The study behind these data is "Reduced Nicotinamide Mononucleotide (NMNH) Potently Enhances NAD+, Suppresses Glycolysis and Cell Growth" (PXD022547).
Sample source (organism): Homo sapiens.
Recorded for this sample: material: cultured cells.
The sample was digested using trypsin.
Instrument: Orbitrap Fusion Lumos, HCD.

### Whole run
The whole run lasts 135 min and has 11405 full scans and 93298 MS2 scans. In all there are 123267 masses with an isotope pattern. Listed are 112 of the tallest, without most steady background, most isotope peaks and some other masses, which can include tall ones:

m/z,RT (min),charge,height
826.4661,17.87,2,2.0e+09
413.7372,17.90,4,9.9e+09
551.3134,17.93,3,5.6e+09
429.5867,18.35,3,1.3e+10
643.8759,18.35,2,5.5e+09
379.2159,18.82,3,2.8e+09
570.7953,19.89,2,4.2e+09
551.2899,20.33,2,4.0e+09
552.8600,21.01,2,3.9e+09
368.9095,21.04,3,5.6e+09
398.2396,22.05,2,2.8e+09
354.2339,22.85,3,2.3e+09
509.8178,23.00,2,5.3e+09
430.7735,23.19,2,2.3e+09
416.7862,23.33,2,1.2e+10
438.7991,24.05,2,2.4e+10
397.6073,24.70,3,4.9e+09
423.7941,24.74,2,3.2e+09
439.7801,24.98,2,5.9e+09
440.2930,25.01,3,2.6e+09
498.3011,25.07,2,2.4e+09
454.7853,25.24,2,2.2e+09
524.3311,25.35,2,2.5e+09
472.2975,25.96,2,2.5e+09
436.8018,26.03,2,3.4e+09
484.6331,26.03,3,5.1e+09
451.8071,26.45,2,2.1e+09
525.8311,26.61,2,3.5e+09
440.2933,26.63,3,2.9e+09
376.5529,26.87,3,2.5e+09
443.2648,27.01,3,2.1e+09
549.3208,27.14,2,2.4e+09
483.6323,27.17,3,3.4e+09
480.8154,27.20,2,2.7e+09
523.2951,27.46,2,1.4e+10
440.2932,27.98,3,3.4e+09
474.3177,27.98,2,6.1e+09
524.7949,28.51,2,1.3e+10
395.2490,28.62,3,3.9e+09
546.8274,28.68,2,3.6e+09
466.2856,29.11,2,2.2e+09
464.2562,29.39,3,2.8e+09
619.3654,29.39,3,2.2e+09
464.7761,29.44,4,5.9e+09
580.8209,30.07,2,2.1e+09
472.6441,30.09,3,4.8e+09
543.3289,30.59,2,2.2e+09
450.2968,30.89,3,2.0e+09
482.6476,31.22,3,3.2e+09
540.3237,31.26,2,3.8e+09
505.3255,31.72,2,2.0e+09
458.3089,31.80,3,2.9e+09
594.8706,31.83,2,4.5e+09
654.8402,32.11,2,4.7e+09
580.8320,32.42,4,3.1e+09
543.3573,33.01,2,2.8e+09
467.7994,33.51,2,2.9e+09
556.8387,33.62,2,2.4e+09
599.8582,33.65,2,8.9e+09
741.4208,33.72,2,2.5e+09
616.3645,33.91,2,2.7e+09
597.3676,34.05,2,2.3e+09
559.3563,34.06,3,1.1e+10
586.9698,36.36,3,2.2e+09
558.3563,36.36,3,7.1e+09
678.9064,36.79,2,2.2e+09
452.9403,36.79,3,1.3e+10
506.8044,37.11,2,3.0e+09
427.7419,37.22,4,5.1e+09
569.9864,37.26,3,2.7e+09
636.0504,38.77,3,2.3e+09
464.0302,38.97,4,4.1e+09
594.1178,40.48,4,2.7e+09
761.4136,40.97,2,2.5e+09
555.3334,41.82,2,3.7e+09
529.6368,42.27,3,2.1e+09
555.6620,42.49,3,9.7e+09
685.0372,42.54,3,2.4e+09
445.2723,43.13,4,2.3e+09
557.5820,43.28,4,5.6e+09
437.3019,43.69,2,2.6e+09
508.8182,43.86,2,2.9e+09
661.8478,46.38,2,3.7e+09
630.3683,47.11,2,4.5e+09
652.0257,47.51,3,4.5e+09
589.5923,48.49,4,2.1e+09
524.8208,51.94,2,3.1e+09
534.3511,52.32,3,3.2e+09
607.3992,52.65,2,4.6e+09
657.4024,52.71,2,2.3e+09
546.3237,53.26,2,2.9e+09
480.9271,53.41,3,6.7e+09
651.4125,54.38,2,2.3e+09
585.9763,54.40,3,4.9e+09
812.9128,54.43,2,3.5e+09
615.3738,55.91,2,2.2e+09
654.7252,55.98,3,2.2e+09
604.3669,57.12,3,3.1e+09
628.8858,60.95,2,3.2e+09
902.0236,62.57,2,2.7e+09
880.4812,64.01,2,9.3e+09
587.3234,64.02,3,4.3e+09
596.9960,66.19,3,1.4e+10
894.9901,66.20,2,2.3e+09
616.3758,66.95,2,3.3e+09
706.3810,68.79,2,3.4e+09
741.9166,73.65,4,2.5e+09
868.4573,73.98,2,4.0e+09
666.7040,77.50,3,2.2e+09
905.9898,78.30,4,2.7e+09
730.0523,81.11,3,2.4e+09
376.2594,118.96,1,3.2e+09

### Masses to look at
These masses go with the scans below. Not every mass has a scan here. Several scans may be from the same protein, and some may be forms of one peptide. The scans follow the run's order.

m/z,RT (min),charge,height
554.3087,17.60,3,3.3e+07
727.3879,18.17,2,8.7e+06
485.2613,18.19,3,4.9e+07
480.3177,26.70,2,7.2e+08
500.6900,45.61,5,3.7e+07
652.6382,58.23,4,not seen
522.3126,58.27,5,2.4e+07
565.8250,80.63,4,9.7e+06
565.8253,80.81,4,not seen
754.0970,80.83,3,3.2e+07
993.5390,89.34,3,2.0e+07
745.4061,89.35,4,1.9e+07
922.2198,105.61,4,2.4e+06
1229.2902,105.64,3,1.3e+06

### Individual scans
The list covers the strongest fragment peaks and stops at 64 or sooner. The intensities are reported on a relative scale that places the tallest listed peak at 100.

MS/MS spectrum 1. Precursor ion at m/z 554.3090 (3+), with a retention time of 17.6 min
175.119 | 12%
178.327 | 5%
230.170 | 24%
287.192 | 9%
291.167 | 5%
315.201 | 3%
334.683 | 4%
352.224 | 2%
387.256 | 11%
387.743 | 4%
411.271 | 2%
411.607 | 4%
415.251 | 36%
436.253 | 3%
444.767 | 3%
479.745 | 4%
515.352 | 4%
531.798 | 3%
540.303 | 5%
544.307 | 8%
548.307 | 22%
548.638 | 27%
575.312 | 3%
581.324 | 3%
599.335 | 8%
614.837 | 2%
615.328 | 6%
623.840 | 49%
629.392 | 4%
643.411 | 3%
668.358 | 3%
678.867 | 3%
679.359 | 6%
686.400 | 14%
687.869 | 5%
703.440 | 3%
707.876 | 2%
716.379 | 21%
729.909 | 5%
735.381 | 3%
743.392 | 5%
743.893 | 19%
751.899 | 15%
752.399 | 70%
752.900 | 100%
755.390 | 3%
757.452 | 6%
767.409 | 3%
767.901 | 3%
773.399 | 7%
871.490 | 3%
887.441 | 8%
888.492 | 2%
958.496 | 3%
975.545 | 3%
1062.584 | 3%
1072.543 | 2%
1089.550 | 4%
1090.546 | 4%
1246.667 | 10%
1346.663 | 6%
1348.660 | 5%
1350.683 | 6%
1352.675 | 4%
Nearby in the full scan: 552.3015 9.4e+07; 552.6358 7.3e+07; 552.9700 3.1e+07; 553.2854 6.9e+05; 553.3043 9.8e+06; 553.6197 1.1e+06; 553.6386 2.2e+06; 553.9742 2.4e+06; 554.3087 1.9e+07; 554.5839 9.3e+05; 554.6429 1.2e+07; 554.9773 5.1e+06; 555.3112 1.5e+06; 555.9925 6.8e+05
Proposed sequence: [TMT6plex]-GQPSSSNAGNK[TMT6plex]R (secure)
From: Rac GTPase-activating protein 1 (RACGAP1, Q9H0H5)
Marked peaks: y10(2+) (623.84), b2 (415.25), parent-NH3(3+) (548.64), cleaved tag (230.17), parent-H2O(3+) (548.31), y1 (175.12), a2 (387.26), y10 (1246.67), b1 (287.19), b4 (599.34), b7 (887.44), b6 (773.40), y10-NH3(2+) (615.33), y11-NH3(2+) (679.36), y5-NH3 (757.45), y11(2+) (687.87), y3-NH3 (629.39), y2-NH3 (515.35), y5(2+) (387.74), y11-H2O(2+) (678.87), b4-H2O (581.32), y3-NH3(2+) (315.20), b5-H2O (668.36), y6-NH3 (871.49), y4 (703.44), y6-NH3(2+) (436.25), y8(2+) (531.80), b6-H2O (755.39), y9(2+) (575.31), y8 (1062.58), y6(2+) (444.77), y7 (975.55), y10-H2O(2+) (614.84), y4(2+) (352.22)

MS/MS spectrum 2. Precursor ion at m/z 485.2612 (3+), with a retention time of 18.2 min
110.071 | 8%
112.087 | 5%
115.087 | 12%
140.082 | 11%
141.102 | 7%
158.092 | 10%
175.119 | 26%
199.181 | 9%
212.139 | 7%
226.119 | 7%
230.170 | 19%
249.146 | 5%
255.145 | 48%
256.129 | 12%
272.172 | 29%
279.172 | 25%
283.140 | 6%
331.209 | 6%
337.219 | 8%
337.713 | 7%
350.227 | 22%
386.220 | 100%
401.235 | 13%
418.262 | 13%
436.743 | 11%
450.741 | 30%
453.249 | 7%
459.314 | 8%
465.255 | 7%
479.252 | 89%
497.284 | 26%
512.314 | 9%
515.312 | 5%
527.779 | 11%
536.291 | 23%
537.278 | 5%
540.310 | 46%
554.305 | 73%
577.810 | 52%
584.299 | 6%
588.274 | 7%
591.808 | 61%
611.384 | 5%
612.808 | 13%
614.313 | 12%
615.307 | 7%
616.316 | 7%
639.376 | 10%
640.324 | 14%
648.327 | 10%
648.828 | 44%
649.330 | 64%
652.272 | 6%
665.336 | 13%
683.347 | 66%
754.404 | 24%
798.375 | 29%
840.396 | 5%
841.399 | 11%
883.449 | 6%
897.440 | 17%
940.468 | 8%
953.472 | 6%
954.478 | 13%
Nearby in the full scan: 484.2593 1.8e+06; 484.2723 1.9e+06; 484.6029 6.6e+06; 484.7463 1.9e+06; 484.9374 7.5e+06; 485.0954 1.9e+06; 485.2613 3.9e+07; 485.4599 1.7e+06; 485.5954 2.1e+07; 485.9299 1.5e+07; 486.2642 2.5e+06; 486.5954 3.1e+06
Proposed sequence: [TMT6plex]-GGGRVDEGPQPR (secure)
From: Opioid growth factor receptor (OGFR, Q9NZT2)
Marked peaks: b6(2+) (386.22), b8(2+) (479.25), y5 (554.31), y6 (683.35), b10(2+) (591.81), y2-NH3 (255.15), b4-NH3 (540.31), b7(2+) (450.74), y2 (272.17), y7 (798.38), y1 (175.12), y4 (497.28), b4(2+) (279.17), b6-NH3 (754.40), cleaved tag (230.17), y8 (897.44), b3 (401.24), y6-H2O (665.34), b9(2+) (527.78), b5-NH3 (639.38), y1-NH3 (158.09), b8-NH3 (940.47), internal PQ (226.12), b7-NH3 (883.45), y11(2+) (584.30), internal GPQ (283.14), imm(R-NH3) (112.09), y5-NH3 (537.28), y4(2+) (249.15)

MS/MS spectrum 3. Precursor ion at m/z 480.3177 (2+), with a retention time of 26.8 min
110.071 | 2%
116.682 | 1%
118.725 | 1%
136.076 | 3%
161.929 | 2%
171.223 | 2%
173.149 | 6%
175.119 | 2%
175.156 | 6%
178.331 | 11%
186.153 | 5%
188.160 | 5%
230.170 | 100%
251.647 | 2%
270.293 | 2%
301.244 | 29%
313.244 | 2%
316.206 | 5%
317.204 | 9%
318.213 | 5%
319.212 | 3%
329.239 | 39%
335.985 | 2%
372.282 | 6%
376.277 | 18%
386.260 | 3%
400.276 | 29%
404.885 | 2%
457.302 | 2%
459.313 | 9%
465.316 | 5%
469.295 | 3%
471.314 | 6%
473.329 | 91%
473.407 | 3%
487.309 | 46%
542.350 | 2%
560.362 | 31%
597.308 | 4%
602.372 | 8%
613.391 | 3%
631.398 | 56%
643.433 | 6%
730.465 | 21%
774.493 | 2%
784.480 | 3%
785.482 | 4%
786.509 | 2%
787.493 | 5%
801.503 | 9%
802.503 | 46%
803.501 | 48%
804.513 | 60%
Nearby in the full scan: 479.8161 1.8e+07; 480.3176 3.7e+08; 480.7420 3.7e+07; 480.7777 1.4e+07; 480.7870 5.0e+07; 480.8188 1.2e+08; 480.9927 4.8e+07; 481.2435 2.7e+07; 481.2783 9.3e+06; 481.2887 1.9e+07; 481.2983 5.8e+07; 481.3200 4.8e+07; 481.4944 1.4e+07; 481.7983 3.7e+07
Proposed sequence: none found

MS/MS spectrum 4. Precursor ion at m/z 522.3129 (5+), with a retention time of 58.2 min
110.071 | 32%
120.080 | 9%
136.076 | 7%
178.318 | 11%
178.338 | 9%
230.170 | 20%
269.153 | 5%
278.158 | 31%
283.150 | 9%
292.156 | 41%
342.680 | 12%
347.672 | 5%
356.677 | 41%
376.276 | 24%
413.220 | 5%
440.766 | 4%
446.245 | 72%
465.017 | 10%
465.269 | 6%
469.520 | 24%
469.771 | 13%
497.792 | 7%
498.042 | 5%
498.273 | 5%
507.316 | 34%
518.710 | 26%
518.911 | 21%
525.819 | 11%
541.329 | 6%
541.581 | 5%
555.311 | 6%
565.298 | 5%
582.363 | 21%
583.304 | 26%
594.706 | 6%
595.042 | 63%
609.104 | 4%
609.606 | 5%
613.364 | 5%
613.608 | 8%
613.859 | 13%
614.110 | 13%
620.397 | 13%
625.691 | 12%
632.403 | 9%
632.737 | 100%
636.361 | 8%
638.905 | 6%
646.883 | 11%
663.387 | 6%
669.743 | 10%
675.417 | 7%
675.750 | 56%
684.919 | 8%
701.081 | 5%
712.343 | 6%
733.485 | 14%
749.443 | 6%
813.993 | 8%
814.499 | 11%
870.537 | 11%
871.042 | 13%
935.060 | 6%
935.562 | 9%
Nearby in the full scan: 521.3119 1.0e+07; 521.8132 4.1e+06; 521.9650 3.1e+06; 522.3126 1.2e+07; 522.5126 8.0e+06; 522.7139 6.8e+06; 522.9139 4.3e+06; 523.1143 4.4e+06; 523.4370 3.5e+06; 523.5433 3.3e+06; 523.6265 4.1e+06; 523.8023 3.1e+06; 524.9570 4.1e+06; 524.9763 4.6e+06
Proposed sequence: [TMT6plex]-TDHELGK[TMT6plex]YK[TMT6plex]DLLMK[TMT6plex] (secure)
From: Rac GTPase-activating protein 1 (RACGAP1, Q9H0H5)
Marked peaks: y10(3+) (632.74), b2 (446.25), y9(3+) (595.04), y11(3+) (675.75), b4(2+) (356.68), b3(2+) (292.16), y2 (507.32), imm(H) (110.07), b3 (583.30), parent-H2O(5+) (518.71), y1 (376.28), parent-NH3(5+) (518.91), cleaved tag (230.17), y4 (733.49), y3 (620.40), b10(3+) (625.69), b3-H2O(2+) (283.15), y7(2+) (684.92), imm(Y) (136.08), internal YK[TMT6plex]DL (749.44), b11(3+) (663.39), a3 (555.31), b4 (712.34), b3-H2O (565.30), b5(2+) (413.22), b4-H2O(2+) (347.67), b12(3+) (701.08)

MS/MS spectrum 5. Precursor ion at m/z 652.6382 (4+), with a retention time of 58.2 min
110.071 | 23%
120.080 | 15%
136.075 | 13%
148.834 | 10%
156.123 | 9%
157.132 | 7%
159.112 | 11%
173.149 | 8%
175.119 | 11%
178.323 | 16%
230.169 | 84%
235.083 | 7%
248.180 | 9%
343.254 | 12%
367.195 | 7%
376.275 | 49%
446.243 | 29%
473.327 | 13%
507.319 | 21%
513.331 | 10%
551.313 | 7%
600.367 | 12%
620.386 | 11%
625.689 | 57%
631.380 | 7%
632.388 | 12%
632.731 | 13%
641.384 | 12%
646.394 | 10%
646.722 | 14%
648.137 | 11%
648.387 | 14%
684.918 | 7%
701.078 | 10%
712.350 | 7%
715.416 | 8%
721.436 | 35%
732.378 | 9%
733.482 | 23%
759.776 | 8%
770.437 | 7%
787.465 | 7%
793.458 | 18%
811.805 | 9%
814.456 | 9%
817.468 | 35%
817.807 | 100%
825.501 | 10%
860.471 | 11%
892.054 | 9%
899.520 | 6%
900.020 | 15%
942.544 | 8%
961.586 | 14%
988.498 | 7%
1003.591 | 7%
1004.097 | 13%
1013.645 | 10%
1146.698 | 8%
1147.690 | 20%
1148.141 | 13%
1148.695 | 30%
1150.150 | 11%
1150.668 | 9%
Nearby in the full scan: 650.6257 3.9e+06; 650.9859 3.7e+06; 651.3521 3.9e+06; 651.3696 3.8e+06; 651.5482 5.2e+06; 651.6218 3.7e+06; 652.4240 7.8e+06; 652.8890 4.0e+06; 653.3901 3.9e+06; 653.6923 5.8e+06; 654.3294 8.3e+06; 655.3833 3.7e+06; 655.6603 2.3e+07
The same neutral mass as scan 4, at another charge and at about the same time. Shared peaks include that scan's b4, b10(3+), b12(3+), y1, y2, y4, y7(2+) and y10(3+).
Proposed sequence: [TMT6plex]-TDHELGK[TMT6plex]YK[TMT6plex]DLLMK[TMT6plex] (secure)
From: Rac GTPase-activating protein 1 (RACGAP1, Q9H0H5)
Marked peaks: cleaved tag (230.17), b10(3+) (625.69), y1 (376.28), y12(3+) (721.44), b2 (446.24), y4 (733.48), imm(H) (110.07), y2 (507.32), parent-NH3(4+) (648.39), y10(3+) (632.73), imm(Y) (136.08), parent-H2O(4+) (648.14), b12(3+) (701.08), y9(2+) (892.05), y13(3+) (759.78), b4 (712.35), y7(2+) (684.92)

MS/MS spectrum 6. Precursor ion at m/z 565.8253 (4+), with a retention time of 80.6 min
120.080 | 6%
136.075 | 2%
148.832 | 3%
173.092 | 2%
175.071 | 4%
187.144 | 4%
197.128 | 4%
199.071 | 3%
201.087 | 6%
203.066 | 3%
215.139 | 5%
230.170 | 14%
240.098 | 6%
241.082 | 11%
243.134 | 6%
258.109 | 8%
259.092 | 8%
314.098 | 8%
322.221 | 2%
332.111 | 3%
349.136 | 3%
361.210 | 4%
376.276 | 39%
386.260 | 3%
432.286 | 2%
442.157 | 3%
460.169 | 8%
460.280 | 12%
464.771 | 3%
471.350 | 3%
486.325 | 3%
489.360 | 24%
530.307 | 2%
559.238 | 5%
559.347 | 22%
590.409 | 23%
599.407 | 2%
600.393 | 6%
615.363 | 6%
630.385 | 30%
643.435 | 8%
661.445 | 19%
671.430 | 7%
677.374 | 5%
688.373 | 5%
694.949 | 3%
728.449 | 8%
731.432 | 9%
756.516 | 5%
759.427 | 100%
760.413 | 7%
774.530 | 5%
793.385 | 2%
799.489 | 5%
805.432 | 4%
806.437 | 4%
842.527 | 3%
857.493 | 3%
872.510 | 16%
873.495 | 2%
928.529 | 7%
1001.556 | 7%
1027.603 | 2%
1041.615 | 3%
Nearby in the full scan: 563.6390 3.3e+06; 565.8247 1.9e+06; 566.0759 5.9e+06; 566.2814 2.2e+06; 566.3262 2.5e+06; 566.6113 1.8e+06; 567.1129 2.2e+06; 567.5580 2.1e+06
Proposed sequence: DSEQVAELK[TMT6plex]QELATLK[TMT6plex] (secure)
From: General vesicular transport factor p115 (USO1, O60763)
Marked peaks: y1 (376.28), y2 (489.36), y3 (590.41), y4 (661.45), cleaved tag (230.17), b3-H2O (314.10), y4-H2O (643.44), internal ELK[TMT6plex]Q (728.45), b4 (460.17), internal AELK[TMT6plex] (671.43), internal ELK[TMT6plex] (600.39), b5 (559.24), y5 (774.53), y5-H2O (756.52), a2 (175.07), y2-H2O (471.35), b3 (332.11), b2 (203.07), y11-H2O(2+) (842.53), b4-H2O (442.16), y8(2+) (694.95), internal LK[TMT6plex]Q (599.41), y4-H2O(2+) (322.22)

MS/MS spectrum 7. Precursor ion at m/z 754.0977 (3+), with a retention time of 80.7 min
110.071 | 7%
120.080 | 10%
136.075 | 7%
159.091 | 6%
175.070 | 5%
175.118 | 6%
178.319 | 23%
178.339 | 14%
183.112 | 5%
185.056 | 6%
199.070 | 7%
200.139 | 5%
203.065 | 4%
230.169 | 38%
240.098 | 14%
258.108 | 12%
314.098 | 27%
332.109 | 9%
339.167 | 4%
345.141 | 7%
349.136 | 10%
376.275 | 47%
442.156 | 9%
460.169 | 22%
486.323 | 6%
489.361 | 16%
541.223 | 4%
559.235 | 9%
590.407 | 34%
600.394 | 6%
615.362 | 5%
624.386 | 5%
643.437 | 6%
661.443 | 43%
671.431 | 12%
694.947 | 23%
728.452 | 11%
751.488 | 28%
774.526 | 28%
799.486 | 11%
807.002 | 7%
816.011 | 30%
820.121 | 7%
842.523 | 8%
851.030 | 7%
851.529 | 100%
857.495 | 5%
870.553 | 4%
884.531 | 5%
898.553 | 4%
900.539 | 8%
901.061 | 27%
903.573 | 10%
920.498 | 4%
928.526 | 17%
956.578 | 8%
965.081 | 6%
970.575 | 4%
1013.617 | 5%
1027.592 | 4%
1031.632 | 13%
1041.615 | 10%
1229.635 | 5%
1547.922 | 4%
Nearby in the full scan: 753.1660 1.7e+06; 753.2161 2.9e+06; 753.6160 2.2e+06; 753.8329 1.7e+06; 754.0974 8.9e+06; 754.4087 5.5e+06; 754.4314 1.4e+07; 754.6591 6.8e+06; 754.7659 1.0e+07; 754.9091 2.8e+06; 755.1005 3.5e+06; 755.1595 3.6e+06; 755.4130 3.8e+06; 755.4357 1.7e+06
Same neutral mass as scan 6, in a different charge state and at about the same time. Recurring here: that scan's b4, b5, y1, y2, y3, y4, y5 and y8(2+).
Proposed sequence: DSEQVAELK[TMT6plex]QELATLK[TMT6plex] (secure)
From: General vesicular transport factor p115 (USO1, O60763)
Marked peaks: y11(2+) (851.53), y1 (376.28), y4 (661.44), cleaved tag (230.17), y3 (590.41), y10(2+) (816.01), y5 (774.53), y9(2+) (751.49), y12(2+) (901.06), b3-H2O (314.10), y8(2+) (694.95), b4 (460.17), y2 (489.36), internal EQ-H2O (240.10), y7 (1031.63), internal EQ (258.11), internal AELK[TMT6plex] (671.43), internal ELK[TMT6plex]Q (728.45), y6 (903.57), b4-H2O (442.16), b3 (332.11), b5 (559.24), y13-NH3(2+) (956.58), y11-H2O(2+) (842.52), internal SEQ (345.14), y10-H2O(2+) (807.00), b2-H2O (185.06), internal ELK[TMT6plex] (600.39), internal K[TMT6plex]Q (486.32), y13(2+) (965.08), y4-H2O (643.44), y7-H2O (1013.62), internal K[TMT6plex]QE (615.36), a2 (175.07), b5-H2O (541.22), b2 (203.07)

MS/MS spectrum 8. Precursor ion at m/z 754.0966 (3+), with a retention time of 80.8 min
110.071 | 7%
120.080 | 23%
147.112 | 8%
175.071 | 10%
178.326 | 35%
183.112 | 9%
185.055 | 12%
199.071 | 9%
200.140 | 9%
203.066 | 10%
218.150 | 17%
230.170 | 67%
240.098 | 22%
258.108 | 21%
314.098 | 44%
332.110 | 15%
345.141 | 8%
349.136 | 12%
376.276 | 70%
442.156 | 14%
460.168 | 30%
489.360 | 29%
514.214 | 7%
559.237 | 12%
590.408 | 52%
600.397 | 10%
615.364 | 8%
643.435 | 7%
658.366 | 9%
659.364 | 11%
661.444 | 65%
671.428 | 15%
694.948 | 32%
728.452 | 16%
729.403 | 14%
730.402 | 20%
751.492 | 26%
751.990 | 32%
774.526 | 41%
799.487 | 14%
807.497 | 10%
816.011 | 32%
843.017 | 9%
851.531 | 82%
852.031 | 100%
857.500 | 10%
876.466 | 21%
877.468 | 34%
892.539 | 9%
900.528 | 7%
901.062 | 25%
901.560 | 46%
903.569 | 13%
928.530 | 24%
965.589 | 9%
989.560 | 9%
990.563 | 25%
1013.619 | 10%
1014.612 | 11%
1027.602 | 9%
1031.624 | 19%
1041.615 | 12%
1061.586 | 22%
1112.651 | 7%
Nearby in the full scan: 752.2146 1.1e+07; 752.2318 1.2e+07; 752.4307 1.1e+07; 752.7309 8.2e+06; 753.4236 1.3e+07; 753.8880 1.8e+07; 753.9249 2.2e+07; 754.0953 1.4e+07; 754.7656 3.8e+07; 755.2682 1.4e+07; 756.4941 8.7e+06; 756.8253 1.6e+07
The same precursor as scan 7 and at about the same time. Recurring here: that scan's y5, y6, y7, y8(2+), y9(2+), y10(2+), y11(2+) and y12(2+).
Proposed sequence: DSEQVAELK[TMT6plex]QELATLK[TMT6plex] (secure)
From: General vesicular transport factor p115 (USO1, O60763)
Marked peaks: y11(2+)+i (852.03), y11(2+) (851.53), y1 (376.28), cleaved tag (230.17), y4 (661.44), y3 (590.41), y12(2+)+i (901.56), b3-H2O (314.10), y5 (774.53), b14-H2O(2+) (877.47), y10(2+) (816.01), y8(2+) (694.95), y9(2+)+i (751.99), b4 (460.17), y2 (489.36), y9(2+) (751.49), y12(2+) (901.06), internal EQ-H2O (240.10), internal EQ (258.11), y7 (1031.62), internal ELK[TMT6plex]Q (728.45), b3 (332.11), internal AELK[TMT6plex] (671.43), b4-H2O (442.16), y6 (903.57), b5 (559.24), b2-H2O (185.06), y7-NH3 (1014.61), y7-H2O (1013.62), b2 (203.07), a2 (175.07), y10-NH3(2+) (807.50), y11-NH3(2+) (843.02), internal SEQ (345.14), internal K[TMT6plex]QE (615.36), y4-H2O (643.44)

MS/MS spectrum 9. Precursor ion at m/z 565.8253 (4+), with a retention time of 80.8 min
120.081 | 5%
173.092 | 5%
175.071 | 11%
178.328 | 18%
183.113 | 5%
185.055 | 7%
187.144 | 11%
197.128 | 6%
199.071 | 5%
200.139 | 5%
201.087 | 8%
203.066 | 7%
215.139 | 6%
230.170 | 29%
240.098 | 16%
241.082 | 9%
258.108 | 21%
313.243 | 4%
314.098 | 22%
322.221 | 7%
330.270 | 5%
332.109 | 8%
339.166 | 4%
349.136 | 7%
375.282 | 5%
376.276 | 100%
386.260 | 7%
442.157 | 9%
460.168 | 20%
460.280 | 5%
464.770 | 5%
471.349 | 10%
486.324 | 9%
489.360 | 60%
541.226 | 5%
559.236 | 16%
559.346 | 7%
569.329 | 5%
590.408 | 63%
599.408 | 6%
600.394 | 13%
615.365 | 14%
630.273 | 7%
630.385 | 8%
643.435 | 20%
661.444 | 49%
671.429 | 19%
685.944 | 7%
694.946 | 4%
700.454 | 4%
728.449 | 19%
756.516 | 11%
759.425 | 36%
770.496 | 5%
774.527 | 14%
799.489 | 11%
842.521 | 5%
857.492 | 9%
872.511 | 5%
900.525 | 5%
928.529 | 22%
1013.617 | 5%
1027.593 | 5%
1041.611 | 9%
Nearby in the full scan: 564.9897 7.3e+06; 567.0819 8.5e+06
The same precursor as scan 6 and at about the same time. The peaks in common include that scan's b4, b5, y1, y2, y3, y4, y5 and y8(2+).
Proposed sequence: DSEQVAELK[TMT6plex]QELATLK[TMT6plex] (secure)
From: General vesicular transport factor p115 (USO1, O60763)
Marked peaks: y1 (376.28), y3 (590.41), y2 (489.36), y4 (661.44), cleaved tag (230.17), b3-H2O (314.10), internal EQ (258.11), b4 (460.17), y4-H2O (643.44), internal AELK[TMT6plex] (671.43), internal ELK[TMT6plex]Q (728.45), internal EQ-H2O (240.10), b5 (559.24), y5 (774.53), internal K[TMT6plex]QE (615.37), internal ELK[TMT6plex] (600.39), a2 (175.07), internal TL-CO (187.14), y5-H2O (756.52), y2-H2O (471.35), b4-H2O (442.16), internal K[TMT6plex]Q (486.32), internal AE (201.09), b3 (332.11), b2 (203.07), y8-H2O(2+) (685.94), y4-H2O(2+) (322.22), b2-H2O (185.06), b6 (630.27), internal TL (215.14), internal TL-H2O (197.13), internal LK[TMT6plex]Q (599.41), y11-H2O(2+) (842.52), internal AT (173.09), y7-H2O (1013.62), b5-H2O (541.23), y8(2+) (694.95)

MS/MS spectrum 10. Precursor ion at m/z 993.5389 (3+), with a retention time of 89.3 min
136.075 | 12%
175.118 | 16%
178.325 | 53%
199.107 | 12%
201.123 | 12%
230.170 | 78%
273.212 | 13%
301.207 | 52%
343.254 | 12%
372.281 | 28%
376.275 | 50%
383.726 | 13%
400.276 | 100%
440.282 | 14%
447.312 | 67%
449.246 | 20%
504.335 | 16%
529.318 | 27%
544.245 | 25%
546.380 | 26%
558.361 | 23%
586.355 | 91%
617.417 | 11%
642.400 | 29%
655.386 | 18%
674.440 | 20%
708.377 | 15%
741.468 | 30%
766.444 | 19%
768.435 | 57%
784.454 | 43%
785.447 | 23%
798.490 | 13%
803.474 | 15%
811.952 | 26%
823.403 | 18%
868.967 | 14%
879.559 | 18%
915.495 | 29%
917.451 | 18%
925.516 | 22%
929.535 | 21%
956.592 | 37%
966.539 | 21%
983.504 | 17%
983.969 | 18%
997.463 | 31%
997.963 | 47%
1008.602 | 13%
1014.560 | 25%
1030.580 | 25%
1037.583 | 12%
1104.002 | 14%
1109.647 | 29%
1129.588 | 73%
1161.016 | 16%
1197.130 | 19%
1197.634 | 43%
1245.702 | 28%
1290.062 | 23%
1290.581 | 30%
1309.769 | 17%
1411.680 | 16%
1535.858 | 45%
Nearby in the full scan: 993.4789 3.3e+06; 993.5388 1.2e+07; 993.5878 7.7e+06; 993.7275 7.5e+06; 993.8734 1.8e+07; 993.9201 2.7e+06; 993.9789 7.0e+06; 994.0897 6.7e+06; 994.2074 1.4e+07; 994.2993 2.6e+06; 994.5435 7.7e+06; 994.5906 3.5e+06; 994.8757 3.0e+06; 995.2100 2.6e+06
Proposed sequence: [TMT6plex]-AVWPTMVDINSPESLTEAYK[TMT6plex]LR (secure)
From: Peroxisomal acyl-coenzyme A oxidase 1 (ACOX1, Q15067)
Marked peaks: b2 (400.28), b3 (586.36), cleaved tag (230.17), b8 (1129.59), y11(2+) (768.44), b1 (301.21), y11 (1535.86), b5 (784.45), y19(2+)+i (1197.63), b6 (915.50), y7 (1109.65), a2 (372.28), y12(2+) (811.95), internal PTMVD (544.25), b7 (1014.56), a3 (558.36), y14(2+) (925.52), y19(2+) (1197.13), b5-H2O (766.44), y9(2+) (655.39), y5 (879.56), y9 (1309.77), y1 (175.12), y5(2+) (440.28), y13(2+) (868.97), y6 (1008.60), a1 (273.21), internal SL (201.12), imm(Y) (136.08), internal PT (199.11)

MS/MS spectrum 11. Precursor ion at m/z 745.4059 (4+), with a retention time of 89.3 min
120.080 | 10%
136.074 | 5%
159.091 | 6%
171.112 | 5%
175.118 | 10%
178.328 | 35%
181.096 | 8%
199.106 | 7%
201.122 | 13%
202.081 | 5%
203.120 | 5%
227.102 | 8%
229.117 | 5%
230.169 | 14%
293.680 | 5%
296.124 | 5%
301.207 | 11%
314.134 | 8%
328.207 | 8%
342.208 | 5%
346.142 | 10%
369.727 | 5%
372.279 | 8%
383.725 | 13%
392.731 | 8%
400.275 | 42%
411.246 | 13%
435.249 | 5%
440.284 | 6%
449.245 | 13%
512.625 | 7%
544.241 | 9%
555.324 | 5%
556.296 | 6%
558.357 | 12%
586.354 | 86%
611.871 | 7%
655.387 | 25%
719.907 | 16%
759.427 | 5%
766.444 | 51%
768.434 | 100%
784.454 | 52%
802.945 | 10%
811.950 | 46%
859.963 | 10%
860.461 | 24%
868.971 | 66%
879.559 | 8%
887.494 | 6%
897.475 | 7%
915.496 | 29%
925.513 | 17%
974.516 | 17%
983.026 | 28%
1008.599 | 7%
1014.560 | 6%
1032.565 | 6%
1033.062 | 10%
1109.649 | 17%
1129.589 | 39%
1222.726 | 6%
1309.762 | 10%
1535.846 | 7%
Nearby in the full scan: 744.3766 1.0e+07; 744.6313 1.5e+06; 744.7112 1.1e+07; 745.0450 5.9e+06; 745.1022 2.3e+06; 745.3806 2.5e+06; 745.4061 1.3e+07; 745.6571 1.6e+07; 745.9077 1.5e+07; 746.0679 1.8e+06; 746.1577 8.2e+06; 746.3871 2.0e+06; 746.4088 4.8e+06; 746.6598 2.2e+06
The same neutral mass as scan 10, at another charge and at about the same time. The peaks in common include that scan's y7, y9, y9(2+), y11, y11(2+), y12(2+), y13(2+) and y14(2+).
Proposed sequence: [TMT6plex]-AVWPTMVDINSPESLTEAYK[TMT6plex]LR (secure)
From: Peroxisomal acyl-coenzyme A oxidase 1 (ACOX1, Q15067)
Marked peaks: y11(2+) (768.43), b3 (586.35), y13(2+) (868.97), b5 (784.45), b5-H2O (766.44), y12(2+) (811.95), b2 (400.28), b8 (1129.59), b6 (915.50), y15(2+) (983.03), y9(2+) (655.39), y14(2+) (925.51), y15-NH3(2+) (974.52), y7 (1109.65), y10(2+) (719.91), cleaved tag (230.17), internal SL (201.12), a3 (558.36), b1 (301.21), y12-H2O(2+) (802.95), internal MVD (346.14), y13-H2O(2+) (859.96), y9 (1309.76), y1 (175.12), y16(2+)+i (1033.06), internal PTMVD (544.24), internal SPE (314.13), a2 (372.28), y5 (879.56), internal PE (227.10), internal PT-H2O (181.10), y6 (1008.60), b6-H2O (897.48), y11 (1535.85), y11(3+) (512.63), internal PT (199.11), y8(2+) (611.87), y8 (1222.73), y5(2+) (440.28), b7 (1014.56), imm(W) (159.09), y16(2+) (1032.57), a6 (887.49), internal PT-CO (171.11), internal DI (229.12), internal SPE-H2O (296.12), y11-H2O(2+) (759.43), imm(Y) (136.07), internal NS (202.08), y7(2+) (555.32)

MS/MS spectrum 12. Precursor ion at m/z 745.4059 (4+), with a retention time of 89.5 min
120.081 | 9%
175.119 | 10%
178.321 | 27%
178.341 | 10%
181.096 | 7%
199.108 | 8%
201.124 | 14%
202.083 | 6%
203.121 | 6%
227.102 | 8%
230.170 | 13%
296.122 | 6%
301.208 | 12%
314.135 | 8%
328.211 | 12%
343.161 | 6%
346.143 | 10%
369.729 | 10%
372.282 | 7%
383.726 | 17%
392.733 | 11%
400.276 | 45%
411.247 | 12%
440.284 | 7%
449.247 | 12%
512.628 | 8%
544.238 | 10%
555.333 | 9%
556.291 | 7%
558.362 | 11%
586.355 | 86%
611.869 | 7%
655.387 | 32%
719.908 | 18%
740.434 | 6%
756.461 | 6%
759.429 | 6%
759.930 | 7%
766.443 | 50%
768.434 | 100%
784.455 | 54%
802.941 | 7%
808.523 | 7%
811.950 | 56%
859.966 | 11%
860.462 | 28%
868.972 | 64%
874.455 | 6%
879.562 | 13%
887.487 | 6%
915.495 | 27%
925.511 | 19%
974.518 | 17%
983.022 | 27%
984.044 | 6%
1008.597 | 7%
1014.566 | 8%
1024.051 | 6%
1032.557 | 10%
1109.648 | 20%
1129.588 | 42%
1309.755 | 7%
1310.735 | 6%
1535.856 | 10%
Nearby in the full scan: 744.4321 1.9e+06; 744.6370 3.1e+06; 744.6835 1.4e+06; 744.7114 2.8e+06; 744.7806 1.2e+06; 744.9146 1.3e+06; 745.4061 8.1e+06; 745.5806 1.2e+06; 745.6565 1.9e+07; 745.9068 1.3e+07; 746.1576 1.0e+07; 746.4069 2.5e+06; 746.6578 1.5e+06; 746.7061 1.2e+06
The same precursor as scan 11 and at about the same time. Recurring here: that scan's y11, y11(2+), y11(3+), y12(2+), y13(2+), y14(2+), y15(2+) and y16(2+).
Proposed sequence: [TMT6plex]-AVWPTMVDINSPESLTEAYK[TMT6plex]LR (secure)
From: Peroxisomal acyl-coenzyme A oxidase 1 (ACOX1, Q15067)
Marked peaks: y11(2+) (768.43), b3 (586.36), y13(2+) (868.97), y12(2+) (811.95), b5 (784.46), b5-H2O (766.44), b2 (400.28), b8 (1129.59), y9(2+) (655.39), b6 (915.50), y15(2+) (983.02), y7 (1109.65), y14(2+) (925.51), y10(2+) (719.91), y15-NH3(2+) (974.52), internal SL (201.12), cleaved tag (230.17), y5 (879.56), b1 (301.21), a3 (558.36), y13-H2O(2+) (859.97), y16(2+) (1032.56), internal MVD (346.14), y11 (1535.86), y1 (175.12), y7(2+) (555.33), internal SPE (314.14), internal PT (199.11), internal PE (227.10), b7 (1014.57), y11(3+) (512.63), internal PT-H2O (181.10), y9 (1309.76), y6 (1008.60), y11-NH3(2+) (759.93), y8(2+) (611.87), y12-H2O(2+) (802.94), a2 (372.28), y5(2+) (440.28), y4 (808.52), a5 (756.46), internal DIN (343.16), y16-NH3(2+) (1024.05), y11-H2O(2+) (759.43), internal SPE-H2O (296.12), internal NS (202.08)

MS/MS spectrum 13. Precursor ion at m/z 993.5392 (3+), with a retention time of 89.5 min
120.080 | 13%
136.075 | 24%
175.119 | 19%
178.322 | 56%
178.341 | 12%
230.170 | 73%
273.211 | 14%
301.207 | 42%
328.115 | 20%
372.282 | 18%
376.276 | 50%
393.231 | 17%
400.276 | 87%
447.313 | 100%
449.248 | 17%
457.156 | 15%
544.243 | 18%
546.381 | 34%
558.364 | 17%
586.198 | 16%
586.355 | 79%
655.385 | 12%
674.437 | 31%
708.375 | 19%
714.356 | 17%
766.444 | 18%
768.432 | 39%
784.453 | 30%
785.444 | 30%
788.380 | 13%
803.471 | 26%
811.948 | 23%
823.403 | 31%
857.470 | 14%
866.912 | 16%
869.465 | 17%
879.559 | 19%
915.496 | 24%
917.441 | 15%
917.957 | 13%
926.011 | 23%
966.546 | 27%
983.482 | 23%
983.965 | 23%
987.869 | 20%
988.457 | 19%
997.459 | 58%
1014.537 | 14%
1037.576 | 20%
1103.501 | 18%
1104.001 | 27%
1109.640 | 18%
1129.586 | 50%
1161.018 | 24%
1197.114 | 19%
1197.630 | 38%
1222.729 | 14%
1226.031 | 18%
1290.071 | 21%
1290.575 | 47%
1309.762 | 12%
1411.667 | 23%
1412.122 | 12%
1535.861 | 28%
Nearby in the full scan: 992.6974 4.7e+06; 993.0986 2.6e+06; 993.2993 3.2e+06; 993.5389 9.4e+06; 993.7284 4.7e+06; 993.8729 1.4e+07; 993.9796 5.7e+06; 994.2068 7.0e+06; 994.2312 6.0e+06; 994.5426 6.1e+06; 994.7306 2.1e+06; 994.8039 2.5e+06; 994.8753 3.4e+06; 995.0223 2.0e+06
Same precursor as scan 10 and at about the same time. Recurring here: scan 10's y5, y7, y9, y9(2+), y11, y11(2+), y12(2+) and y19(2+).
Proposed sequence: [TMT6plex]-AVWPTMVDINSPESLTEAYK[TMT6plex]LR (secure)
From: Peroxisomal acyl-coenzyme A oxidase 1 (ACOX1, Q15067)
Marked peaks: b2 (400.28), b3 (586.36), cleaved tag (230.17), b8 (1129.59), b1 (301.21), y11(2+) (768.43), b5 (784.45), y11 (1535.86), imm(Y) (136.08), b6 (915.50), y12(2+) (811.95), parent-NH3(3+) (987.87), y1 (175.12), y5 (879.56), y19(2+) (1197.11), b5-H2O (766.44), internal PTMVD (544.24), y7 (1109.64), a2 (372.28), a3 (558.36), y8 (1222.73), a1 (273.21), y9 (1309.76), y9(2+) (655.39)

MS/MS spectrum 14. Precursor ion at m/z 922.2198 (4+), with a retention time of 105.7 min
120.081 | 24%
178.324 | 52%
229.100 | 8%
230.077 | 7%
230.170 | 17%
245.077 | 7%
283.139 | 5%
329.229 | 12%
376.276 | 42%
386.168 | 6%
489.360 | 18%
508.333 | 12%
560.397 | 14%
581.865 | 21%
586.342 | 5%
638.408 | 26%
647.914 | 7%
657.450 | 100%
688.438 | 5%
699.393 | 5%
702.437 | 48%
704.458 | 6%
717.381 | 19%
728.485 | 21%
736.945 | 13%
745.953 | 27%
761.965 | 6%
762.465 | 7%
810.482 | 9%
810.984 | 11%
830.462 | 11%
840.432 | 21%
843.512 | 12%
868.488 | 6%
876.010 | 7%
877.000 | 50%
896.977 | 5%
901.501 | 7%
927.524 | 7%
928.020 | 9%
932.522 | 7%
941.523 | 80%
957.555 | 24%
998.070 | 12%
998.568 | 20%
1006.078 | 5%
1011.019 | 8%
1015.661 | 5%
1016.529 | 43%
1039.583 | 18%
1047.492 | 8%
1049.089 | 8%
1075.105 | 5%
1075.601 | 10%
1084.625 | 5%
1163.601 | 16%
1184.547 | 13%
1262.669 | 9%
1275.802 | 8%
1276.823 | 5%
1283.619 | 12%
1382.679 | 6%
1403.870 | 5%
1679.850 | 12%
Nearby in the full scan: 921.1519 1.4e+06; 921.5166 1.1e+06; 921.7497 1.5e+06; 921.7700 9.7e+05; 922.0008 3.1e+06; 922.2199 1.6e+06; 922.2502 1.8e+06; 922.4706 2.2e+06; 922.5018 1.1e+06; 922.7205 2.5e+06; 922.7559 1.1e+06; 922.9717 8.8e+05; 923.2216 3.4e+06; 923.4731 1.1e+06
Proposed sequence: [TMT6plex]-IGEGMLADFVSQTSPMIPSIVVHC[Carbamidomethyl]VNEIEQR (probable)
From: Rac GTPase-activating protein 1 (RACGAP1, Q9H0H5)
Marked peaks: b8 (1016.53), imm(F) (120.08), y14(2+) (840.43), b5 (717.38), cleaved tag (230.17), b9 (1163.60), y9 (1184.55), y14 (1679.85), y10 (1283.62), b6 (830.46), b10 (1262.67), y8 (1047.49), y17(2+) (1011.02), b7 (901.50), y11 (1382.68), y15(2+) (896.98), b4 (586.34)

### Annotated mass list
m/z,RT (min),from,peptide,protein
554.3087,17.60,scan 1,[TMT6plex]-GQPSSSNAGNK[TMT6plex]R,RACGAP1
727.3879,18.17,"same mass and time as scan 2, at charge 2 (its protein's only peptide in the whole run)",[TMT6plex]-GGGRVDEGPQPR,OGFR (rests on one peptide)
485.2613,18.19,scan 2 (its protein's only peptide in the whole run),[TMT6plex]-GGGRVDEGPQPR,OGFR (rests on one peptide)
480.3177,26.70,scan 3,unlabelled,-
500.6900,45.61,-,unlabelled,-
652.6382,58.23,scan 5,[TMT6plex]-TDHELGK[TMT6plex]YK[TMT6plex]DLLMK[TMT6plex],RACGAP1
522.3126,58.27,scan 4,[TMT6plex]-TDHELGK[TMT6plex]YK[TMT6plex]DLLMK[TMT6plex],RACGAP1
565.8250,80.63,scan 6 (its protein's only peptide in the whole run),DSEQVAELK[TMT6plex]QELATLK[TMT6plex],USO1 (rests on one peptide)
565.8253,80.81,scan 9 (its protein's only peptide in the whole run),DSEQVAELK[TMT6plex]QELATLK[TMT6plex],USO1 (rests on one peptide)
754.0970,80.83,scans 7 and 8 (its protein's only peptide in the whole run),DSEQVAELK[TMT6plex]QELATLK[TMT6plex],USO1 (rests on one peptide)
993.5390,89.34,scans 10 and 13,[TMT6plex]-AVWPTMVDINSPESLTEAYK[TMT6plex]LR,ACOX1
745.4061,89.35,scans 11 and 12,[TMT6plex]-AVWPTMVDINSPESLTEAYK[TMT6plex]LR,ACOX1
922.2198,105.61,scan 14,[TMT6plex]-IGEGMLADFVSQTSPMIPSIVVHC[Carbamidomethyl]VNEIEQR,RACGAP1
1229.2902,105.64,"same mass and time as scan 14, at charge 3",[TMT6plex]-IGEGMLADFVSQTSPMIPSIVVHC[Carbamidomethyl]VNEIEQR,RACGAP1

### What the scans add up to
- Scans 1, 4, 5 and 14: 3 peptides of Rac GTPase-activating protein 1 (RACGAP1, Q9H0H5). These scans cover residues 47-60, 131-142 and 346-376 of its 632 residues.